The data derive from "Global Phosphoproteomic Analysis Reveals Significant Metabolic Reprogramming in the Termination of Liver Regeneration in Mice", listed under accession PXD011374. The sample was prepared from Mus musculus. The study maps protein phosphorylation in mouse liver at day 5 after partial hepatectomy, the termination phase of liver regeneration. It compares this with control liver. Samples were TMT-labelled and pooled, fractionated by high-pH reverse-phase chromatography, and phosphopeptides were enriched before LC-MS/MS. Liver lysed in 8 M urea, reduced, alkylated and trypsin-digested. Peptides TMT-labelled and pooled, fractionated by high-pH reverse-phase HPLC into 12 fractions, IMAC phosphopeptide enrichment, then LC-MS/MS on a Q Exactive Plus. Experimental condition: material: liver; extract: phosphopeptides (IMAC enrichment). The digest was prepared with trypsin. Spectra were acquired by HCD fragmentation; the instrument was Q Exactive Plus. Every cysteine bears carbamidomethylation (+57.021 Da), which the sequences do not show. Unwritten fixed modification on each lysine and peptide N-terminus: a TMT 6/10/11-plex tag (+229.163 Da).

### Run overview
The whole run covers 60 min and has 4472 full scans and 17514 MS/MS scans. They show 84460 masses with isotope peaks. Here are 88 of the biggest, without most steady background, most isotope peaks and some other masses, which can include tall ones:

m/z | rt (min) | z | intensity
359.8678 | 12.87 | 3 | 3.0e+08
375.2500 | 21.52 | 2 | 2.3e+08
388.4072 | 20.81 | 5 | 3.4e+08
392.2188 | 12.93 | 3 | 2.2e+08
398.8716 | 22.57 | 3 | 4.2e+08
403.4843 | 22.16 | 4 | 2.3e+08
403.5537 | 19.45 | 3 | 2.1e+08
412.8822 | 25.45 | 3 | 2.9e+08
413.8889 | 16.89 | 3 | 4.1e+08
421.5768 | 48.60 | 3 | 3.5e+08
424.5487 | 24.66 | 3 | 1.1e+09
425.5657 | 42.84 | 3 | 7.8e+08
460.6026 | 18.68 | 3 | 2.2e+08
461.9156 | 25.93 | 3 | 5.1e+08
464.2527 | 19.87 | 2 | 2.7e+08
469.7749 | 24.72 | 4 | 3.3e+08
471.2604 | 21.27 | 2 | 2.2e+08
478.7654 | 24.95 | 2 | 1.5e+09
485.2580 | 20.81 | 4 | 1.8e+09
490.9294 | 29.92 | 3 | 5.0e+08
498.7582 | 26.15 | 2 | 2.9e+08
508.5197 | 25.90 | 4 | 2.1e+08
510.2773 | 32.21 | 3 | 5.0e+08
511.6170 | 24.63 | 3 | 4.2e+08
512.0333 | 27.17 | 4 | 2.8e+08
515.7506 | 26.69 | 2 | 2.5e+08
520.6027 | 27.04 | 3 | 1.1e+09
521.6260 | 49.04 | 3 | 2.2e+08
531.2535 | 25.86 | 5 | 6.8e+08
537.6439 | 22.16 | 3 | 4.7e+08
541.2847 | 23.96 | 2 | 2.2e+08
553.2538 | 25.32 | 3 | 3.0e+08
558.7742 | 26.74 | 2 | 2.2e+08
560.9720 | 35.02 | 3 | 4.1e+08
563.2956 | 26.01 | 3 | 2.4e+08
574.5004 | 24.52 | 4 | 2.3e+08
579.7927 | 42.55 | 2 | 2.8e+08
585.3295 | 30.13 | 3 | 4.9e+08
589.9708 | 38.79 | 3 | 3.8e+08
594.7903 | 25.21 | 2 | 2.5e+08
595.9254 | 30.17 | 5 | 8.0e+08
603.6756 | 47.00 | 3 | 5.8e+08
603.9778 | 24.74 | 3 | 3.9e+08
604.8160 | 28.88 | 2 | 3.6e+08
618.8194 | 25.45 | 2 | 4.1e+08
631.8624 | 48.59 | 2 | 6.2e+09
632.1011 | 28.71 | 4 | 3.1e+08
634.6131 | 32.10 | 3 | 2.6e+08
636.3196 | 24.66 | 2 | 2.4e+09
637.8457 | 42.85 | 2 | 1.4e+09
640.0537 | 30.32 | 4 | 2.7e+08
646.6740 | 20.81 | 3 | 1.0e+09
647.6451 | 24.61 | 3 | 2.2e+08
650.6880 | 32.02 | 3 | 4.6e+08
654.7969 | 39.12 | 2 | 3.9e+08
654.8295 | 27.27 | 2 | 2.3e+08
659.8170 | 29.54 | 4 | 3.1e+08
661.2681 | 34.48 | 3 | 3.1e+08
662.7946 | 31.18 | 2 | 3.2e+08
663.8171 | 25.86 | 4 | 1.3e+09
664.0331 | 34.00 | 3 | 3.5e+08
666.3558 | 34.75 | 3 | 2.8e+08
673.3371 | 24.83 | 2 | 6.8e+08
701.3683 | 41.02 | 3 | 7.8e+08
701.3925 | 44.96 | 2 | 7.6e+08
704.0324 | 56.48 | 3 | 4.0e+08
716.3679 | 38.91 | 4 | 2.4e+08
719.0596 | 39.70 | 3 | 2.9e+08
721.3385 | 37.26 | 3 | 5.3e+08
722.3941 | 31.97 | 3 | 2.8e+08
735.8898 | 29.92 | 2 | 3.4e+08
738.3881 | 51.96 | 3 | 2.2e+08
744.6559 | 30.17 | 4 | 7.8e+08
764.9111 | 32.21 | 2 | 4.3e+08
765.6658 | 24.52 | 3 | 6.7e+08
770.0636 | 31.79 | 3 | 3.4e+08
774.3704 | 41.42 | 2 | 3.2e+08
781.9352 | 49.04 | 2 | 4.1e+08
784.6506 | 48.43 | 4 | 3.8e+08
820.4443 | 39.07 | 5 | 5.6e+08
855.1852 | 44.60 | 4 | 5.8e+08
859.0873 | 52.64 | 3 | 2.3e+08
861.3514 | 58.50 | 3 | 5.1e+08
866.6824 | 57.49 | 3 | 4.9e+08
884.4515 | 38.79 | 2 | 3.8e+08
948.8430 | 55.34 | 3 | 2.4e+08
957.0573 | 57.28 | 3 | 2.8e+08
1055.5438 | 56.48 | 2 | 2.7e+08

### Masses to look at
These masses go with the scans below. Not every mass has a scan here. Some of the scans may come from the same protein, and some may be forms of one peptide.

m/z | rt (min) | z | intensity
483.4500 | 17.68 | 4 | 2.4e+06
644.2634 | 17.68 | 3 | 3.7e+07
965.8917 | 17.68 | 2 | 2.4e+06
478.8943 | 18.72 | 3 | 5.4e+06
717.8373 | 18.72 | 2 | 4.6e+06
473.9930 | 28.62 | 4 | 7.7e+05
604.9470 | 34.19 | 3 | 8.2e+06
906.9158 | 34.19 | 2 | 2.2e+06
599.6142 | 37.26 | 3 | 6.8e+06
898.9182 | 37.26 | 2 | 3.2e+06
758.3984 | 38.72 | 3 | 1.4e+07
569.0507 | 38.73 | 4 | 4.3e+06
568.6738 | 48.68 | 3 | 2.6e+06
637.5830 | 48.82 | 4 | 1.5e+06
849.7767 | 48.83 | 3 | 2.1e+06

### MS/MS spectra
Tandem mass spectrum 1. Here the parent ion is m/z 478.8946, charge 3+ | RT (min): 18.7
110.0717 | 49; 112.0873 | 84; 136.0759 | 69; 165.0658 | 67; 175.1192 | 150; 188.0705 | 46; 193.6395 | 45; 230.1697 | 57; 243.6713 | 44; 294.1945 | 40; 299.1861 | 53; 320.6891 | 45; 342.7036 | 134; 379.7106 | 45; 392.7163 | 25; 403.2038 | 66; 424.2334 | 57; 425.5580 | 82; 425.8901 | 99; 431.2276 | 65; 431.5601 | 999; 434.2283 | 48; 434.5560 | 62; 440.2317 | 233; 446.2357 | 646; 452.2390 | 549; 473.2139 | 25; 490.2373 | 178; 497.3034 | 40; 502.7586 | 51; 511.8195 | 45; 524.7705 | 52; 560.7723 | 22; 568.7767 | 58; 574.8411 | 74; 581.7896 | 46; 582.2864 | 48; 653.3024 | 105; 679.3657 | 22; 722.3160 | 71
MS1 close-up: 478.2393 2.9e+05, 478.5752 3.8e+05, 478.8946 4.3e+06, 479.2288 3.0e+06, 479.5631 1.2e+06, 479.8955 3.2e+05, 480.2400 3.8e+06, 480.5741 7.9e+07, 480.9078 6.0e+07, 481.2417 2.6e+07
Likeliest peptide: RQTS[+79.9663]YSNNR, 65% / RQT[+79.9663]SYSNNR, 30%
These differ only in where the modification sits.
Matched peaks (top candidate): 175.1192: y1, 403.2038: y3, 490.2373: y4, 653.3024: y5, 193.6395: b1 2+, 722.3160: y6-H3PO4, 497.3034: b2-NH3, 299.1861: b3-H2O 2+, 342.7036: b4-H3PO4 2+, 424.2334: b5-H3PO4 2+, 524.7705: b7-H3PO4 2+, 581.7896: b8-H3PO4 2+, 446.2357: precursor-H3PO4 3+, 112.0873: R-NH3 immonium, 136.0759: Y immonium, 230.1697: cleaved tag, 582.2864: b8-H3PO4 2+ isotope

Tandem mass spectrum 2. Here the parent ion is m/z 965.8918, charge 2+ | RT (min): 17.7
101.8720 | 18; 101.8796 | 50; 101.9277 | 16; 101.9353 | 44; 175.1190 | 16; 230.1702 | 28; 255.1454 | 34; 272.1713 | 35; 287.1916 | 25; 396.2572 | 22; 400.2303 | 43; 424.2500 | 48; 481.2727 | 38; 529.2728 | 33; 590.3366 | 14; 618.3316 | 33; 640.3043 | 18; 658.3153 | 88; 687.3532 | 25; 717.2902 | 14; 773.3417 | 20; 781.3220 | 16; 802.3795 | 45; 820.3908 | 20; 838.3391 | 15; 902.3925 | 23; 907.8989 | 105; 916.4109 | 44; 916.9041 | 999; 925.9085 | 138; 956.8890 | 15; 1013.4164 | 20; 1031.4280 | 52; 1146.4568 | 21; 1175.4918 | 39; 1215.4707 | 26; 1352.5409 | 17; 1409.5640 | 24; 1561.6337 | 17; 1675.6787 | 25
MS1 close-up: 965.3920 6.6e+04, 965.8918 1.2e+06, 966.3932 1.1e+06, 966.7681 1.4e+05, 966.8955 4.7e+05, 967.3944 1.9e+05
Likeliest peptide: GHGHS[+79.9663]DEEDEEQPR, 99%
Matched peaks: 175.1190: y1, 272.1713: y2, 400.2303: y3, 529.2728: y4, 658.3153: y5, 773.3417: y6, 902.3925: y7, 1031.4280: y8, 1146.4568: y9, 287.1916: b1, 424.2500: b2, 481.2727: b3, 618.3316: b4, 255.1454: y2-NH3, 640.3043: y5-H2O, 1013.4164: y8-H2O, 1215.4707: y10-H3PO4, 1352.5409: y11-H3PO4, 1409.5640: y12-H3PO4, 687.3532: b5-H3PO4, 802.3795: b6-H3PO4, 1175.4918: b9-H3PO4, 717.2902: b11-H3PO4 2+, 1561.6337: b12-H3PO4, 781.3220: b12-H3PO4 2+, 396.2572: a2, 590.3366: a4, 916.9041: precursor-H3PO4 2+, 956.8890: precursor-H2O 2+, 230.1702: cleaved tag

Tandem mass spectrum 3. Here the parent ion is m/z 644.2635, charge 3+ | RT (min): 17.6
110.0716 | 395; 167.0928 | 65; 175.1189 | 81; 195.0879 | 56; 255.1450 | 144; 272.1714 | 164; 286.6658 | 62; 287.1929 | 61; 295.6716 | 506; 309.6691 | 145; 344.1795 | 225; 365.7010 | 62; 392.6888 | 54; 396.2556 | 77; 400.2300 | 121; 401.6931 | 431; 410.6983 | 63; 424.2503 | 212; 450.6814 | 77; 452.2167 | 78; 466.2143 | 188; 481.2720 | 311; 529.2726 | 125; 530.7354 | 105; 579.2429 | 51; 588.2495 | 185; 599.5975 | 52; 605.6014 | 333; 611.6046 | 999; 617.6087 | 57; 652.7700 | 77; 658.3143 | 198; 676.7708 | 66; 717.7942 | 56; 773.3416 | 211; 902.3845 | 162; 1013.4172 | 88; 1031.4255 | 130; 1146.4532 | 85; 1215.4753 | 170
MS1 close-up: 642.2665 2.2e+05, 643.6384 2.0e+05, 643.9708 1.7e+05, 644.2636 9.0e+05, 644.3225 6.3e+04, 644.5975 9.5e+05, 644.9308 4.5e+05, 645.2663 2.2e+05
Same neutral mass as scan 2, at another charge and at about the same time. The peaks in common include that scan's y2, y3, y4, y5, y6, y7, y8 and y9.
Likeliest peptide: GHGHS[+79.9663]DEEDEEQPR, 99%
Matched peaks: 175.1189: y1, 272.1714: y2, 400.2300: y3, 529.2726: y4, 658.3143: y5, 773.3416: y6, 902.3845: y7, 1031.4255: y8, 1146.4532: y9, 287.1929: b1, 424.2503: b2, 481.2720: b3, 309.6691: b4 2+, 450.6814: b6 2+, 255.1450: y2-NH3, 1013.4172: y8-H2O, 1215.4753: y10-H3PO4, 676.7708: y11-H3PO4 2+, 344.1795: b5-H3PO4 2+, 401.6931: b6-H3PO4 2+, 466.2143: b7-H3PO4 2+, 530.7354: b8-H3PO4 2+, 588.2495: b9-H3PO4 2+, 652.7700: b10-H3PO4 2+, 396.2556: a2, 611.6046: precursor-H3PO4 3+, 167.0928: internal HG-CO, 195.0879: internal HG, 110.0716: H immonium

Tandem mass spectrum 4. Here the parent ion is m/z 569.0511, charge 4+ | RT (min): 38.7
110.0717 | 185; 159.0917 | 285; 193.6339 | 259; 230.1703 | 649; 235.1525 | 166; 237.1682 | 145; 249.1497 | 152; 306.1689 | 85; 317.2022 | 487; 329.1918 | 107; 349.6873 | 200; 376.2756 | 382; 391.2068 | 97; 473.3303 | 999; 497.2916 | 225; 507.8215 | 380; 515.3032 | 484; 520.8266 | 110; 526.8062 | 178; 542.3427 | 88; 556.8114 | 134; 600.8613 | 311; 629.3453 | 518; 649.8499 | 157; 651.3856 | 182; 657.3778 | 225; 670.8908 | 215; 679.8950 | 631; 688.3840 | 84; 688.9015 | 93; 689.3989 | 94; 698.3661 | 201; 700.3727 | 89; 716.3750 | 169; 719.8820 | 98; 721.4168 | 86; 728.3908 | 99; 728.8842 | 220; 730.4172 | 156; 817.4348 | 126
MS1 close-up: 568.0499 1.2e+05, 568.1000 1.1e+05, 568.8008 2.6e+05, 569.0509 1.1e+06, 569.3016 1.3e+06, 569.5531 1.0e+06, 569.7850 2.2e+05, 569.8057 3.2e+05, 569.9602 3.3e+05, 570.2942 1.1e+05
Likeliest peptide: SPTNSTGTWKDS[+79.9663]PK, 99%
Matched peaks: 376.2756: y1, 473.3303: y2, 237.1682: y2 2+, 556.8114: y5 2+, 649.8499: y6 2+, 700.3727: y7 2+, 728.8842: y8 2+, 317.2022: b1, 515.3032: b3, 629.3453: b4, 716.3750: b5, 657.3778: y4-H3PO4, 329.1918: y4-H3PO4 2+, 507.8215: y5-H3PO4 2+, 600.8613: y6-H3PO4 2+, 651.3856: y7-H3PO4 2+, 679.8950: y8-H3PO4 2+, 719.8820: y8-H2O 2+, 730.4172: y9-H3PO4 2+, 497.2916: b3-H2O, 698.3661: b5-H2O, 688.3840: a5, 159.0917: W immonium, 230.1703: cleaved tag

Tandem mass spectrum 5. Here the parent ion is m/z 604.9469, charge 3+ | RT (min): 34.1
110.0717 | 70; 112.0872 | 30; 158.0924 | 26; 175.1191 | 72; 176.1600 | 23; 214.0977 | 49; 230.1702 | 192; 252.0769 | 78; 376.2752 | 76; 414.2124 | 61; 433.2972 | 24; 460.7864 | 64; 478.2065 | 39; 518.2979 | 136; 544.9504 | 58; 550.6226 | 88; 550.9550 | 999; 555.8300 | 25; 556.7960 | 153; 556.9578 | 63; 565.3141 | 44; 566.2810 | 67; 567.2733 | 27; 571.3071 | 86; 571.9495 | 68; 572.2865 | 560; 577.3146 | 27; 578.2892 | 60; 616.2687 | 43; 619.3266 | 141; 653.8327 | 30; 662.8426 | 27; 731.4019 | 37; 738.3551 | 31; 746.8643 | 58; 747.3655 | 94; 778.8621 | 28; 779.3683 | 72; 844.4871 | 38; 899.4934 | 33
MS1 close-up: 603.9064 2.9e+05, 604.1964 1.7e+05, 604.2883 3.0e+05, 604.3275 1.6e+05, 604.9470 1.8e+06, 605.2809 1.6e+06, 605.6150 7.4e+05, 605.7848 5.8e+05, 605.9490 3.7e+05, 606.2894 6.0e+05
Likeliest peptide: FAKDDSDSM[+15.9949]S[+79.9663]R, 65% / FAKDDSDS[+79.9663]M[+15.9949]SR, 30%
These differ only in where the modification sits.
Matched peaks (top candidate): 175.1191: y1, 460.7864: b4 2+, 518.2979: b5 2+, 619.3266: b7 2+, 662.8426: b8 2+, 158.0924: y1-NH3, 478.2065: y4-H3PO4, 653.8327: b8-H2O 2+, 572.2865: precursor-H3PO4 3+, 112.0872: R-NH3 immonium, 230.1702: cleaved tag

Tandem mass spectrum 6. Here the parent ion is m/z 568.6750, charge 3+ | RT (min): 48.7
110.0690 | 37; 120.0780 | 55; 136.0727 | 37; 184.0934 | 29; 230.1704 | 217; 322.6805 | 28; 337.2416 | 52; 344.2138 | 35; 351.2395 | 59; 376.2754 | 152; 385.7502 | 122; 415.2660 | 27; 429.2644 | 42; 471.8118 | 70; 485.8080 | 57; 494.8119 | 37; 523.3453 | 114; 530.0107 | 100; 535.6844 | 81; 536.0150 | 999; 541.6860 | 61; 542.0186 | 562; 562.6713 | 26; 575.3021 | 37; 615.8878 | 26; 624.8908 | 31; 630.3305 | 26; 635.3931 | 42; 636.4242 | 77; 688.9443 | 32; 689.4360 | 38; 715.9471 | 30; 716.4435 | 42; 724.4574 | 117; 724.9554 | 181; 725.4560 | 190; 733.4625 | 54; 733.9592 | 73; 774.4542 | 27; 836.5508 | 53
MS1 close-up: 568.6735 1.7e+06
Likeliest peptide: NKS[+79.9663]SLLFK, 98%
Matched peaks: 376.2754: y1, 523.3453: y2, 636.4242: y3, 836.5508: y5, 344.2138: b1, 351.2395: b2 2+, 385.7502: b3-H3PO4 2+, 429.2644: b4-H3PO4 2+, 485.8080: b5-H3PO4 2+, 615.8878: b7-H3PO4 2+, 536.0150: precursor-H3PO4 3+, 562.6713: precursor-H2O 3+, 230.1704: cleaved tag

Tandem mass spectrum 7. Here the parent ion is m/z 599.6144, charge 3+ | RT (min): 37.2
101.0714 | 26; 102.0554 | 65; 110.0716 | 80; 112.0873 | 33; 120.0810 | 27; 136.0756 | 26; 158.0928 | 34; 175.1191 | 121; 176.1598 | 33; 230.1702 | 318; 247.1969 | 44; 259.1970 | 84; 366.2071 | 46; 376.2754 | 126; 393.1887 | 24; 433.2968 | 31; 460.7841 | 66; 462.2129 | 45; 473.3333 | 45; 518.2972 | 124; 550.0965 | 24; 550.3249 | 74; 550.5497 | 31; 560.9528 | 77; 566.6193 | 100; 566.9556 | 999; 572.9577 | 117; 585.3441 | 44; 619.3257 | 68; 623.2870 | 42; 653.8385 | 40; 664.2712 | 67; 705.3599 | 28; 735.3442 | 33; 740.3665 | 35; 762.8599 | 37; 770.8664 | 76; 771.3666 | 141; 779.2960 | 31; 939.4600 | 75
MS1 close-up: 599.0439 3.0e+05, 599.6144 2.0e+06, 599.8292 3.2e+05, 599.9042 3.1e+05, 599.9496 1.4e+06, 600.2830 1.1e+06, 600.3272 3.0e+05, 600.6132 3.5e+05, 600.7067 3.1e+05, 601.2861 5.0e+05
Likeliest peptide: FAKDDSDS[+79.9663]MSR, 95%
Matched peaks: 175.1191: y1, 393.1887: y3, 460.7841: b4 2+, 518.2972: b5 2+, 619.3257: b7 2+, 158.0928: y1-NH3, 462.2129: y4-H3PO4, 664.2712: y6-H3PO4, 779.2960: y7-H3PO4, 653.8385: b8-H3PO4 2+, 566.9556: precursor-H3PO4 3+, 112.0873: R-NH3 immonium, 120.0810: F immonium, 230.1702: cleaved tag

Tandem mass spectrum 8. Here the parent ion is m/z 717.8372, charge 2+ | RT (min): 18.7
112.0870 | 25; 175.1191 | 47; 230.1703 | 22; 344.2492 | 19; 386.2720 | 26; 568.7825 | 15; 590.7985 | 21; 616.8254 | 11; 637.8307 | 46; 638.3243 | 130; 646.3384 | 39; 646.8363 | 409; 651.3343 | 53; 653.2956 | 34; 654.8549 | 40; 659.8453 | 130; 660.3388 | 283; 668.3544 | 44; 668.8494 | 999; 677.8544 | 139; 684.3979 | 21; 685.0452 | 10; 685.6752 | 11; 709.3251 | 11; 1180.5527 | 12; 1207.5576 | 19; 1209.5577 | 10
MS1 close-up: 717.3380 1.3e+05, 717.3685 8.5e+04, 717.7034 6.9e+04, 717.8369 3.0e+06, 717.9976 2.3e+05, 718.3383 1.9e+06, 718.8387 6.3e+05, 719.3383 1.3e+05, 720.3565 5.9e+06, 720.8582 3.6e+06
Likeliest peptide: RQTS[+79.9663]YSNNR, 65% / RQT[+79.9663]SYSNNR, 20%
These differ only in where the modification sits.
Matched peaks (top candidate): 175.1191: y1, 653.2956: y5, 386.2720: b1, 684.3979: b4-H3PO4, 668.8494: precursor-H3PO4 2+, 709.3251: precursor-NH3 2+, 112.0870: R-NH3 immonium, 230.1703: cleaved tag

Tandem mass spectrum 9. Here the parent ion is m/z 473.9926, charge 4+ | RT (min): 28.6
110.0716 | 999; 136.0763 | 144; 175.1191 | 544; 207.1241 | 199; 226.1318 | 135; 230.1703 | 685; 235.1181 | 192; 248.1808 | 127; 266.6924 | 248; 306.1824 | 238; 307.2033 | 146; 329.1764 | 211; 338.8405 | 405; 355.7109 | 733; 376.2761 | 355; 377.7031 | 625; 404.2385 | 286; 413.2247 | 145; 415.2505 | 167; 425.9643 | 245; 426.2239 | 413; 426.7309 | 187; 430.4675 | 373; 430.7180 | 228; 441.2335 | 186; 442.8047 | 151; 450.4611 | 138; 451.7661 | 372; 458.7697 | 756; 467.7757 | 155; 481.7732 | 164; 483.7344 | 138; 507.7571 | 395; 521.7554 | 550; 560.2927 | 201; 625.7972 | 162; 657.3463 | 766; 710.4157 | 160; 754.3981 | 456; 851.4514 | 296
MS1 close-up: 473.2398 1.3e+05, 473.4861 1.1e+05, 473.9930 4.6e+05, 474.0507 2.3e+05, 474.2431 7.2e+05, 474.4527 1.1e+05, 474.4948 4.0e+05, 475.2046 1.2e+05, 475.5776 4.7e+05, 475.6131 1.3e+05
Likeliest peptide: RSPAS[+79.9663]PHPPPFTHR, 65% / RS[+79.9663]PASPHPPPFTHR, 30%
These differ only in where the modification sits.
Matched peaks (top candidate): 175.1191: y1, 413.2247: y3, 560.2927: y4, 657.3463: y5, 329.1764: y5 2+, 754.3981: y6, 377.7031: y6 2+, 851.4514: y7, 521.7554: b7 2+, 710.4157: b5-H3PO4, 355.7109: b5-H3PO4 2+, 404.2385: b6-H3PO4 2+, 207.1241: internal PH-CO, 235.1181: internal PH, 110.0716: H immonium, 230.1703: cleaved tag

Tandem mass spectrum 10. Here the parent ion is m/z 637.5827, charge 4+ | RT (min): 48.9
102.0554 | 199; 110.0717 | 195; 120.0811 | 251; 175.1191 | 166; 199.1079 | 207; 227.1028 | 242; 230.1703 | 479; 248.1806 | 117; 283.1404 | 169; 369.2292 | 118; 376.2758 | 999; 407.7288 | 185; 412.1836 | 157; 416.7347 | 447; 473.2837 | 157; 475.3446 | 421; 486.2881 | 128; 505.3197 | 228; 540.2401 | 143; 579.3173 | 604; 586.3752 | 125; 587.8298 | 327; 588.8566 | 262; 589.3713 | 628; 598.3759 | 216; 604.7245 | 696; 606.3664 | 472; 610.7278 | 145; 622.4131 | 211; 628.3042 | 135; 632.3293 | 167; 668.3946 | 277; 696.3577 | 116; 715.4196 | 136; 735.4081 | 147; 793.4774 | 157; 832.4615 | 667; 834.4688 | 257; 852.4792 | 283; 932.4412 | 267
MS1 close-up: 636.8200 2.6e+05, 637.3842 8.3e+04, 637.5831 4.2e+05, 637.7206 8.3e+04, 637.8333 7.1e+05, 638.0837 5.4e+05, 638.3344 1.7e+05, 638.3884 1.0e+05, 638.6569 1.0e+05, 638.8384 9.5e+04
Likeliest peptide: QQLS[+79.9663]PSPGQEAGILPETEK, 95%
Matched peaks: 376.2758: y1, 505.3197: y2, 606.3664: y3, 735.4081: y4, 832.4615: y5, 416.7347: y5 2+, 486.2881: b2, 407.7288: y5-H2O 2+, 668.3946: b4-H3PO4, 852.4792: b6-H3PO4, 932.4412: b6-H2O, 283.1404: internal PGQ, 412.1836: internal PGQE, 540.2401: internal PGQEAG, 102.0554: E immonium, 230.1703: cleaved tag

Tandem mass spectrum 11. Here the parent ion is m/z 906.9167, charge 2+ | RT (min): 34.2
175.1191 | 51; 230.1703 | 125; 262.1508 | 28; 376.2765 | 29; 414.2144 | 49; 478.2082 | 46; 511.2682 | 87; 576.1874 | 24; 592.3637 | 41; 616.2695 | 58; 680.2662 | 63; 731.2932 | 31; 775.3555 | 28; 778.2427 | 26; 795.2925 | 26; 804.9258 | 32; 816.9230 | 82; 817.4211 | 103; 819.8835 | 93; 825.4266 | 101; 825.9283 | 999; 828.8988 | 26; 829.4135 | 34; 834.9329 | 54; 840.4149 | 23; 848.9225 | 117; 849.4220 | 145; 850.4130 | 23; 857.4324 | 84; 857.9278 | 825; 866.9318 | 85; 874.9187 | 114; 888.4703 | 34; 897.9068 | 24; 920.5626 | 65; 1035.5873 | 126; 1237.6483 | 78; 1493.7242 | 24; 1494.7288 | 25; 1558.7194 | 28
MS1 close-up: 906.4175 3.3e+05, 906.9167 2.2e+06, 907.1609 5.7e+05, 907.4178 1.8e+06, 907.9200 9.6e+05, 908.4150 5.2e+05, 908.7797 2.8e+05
Likeliest peptide: FAKDDSDS[+79.9663]M[+15.9949]SR, 95% / FAKDDSDSM[+15.9949]S[+79.9663]R, 5%
These differ only in where the modification sits.
Matched peaks (top candidate): 175.1191: y1, 262.1508: y2, 576.1874: y4, 778.2427: y6, 920.5626: b4, 1035.5873: b5, 1237.6483: b7, 478.2082: y4-H3PO4, 680.2662: y6-H3PO4, 795.2925: y7-H3PO4, 857.9278: precursor-H3PO4 2+, 874.9187: precursor-CH4SO 2+, 897.9068: precursor-H2O 2+, 230.1703: cleaved tag

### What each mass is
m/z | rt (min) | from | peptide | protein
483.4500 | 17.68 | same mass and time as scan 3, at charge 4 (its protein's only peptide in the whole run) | GHGHS[+79.9663]DEEDEEQPR | Dcaf8 (rests on one peptide)
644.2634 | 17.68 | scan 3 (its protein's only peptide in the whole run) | GHGHS[+79.9663]DEEDEEQPR | Dcaf8 (rests on one peptide)
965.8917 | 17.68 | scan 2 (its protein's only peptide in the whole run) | GHGHS[+79.9663]DEEDEEQPR | Dcaf8 (rests on one peptide)
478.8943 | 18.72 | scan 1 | RQTS[+79.9663]YSNNR (site uncertain) | Avpr1a
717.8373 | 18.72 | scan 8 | RQTS[+79.9663]YSNNR (site uncertain) | Avpr1a
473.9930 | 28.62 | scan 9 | RSPAS[+79.9663]PHPPPFTHR (site uncertain) | Cpeb4
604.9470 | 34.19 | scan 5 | FAKDDSDSM[+15.9949]S[+79.9663]R (site uncertain) | Avpr1a
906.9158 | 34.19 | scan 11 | FAKDDSDS[+79.9663]M[+15.9949]SR (site uncertain) | Avpr1a
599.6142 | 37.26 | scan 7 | FAKDDSDS[+79.9663]MSR | Avpr1a
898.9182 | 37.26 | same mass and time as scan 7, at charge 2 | FAKDDSDS[+79.9663]MSR | Avpr1a
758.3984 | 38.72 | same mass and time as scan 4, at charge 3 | SPTNSTGTWKDS[+79.9663]PK | Avpr1a
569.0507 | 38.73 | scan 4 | SPTNSTGTWKDS[+79.9663]PK | Avpr1a
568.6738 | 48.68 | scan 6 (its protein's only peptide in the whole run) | NKS[+79.9663]SLLFK | Fnip1 (rests on one peptide)
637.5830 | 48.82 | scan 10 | QQLS[+79.9663]PSPGQEAGILPETEK | Cpeb4
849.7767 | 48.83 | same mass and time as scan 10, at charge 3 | QQLS[+79.9663]PSPGQEAGILPETEK | Cpeb4

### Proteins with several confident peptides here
- Scans 1, 4, 5, 7, 8 and 11: 3 peptides of Vasopressin V1a receptor (Avpr1a, Q62463). These scans cover residues 378-411 of its 423 residues.
- Scans 9 and 10: 2 peptides of Cytoplasmic polyadenylation element-binding protein 4 (Cpeb4, Q7TN98). These scans cover residues 94-112 and 251-264 of its 729 residues.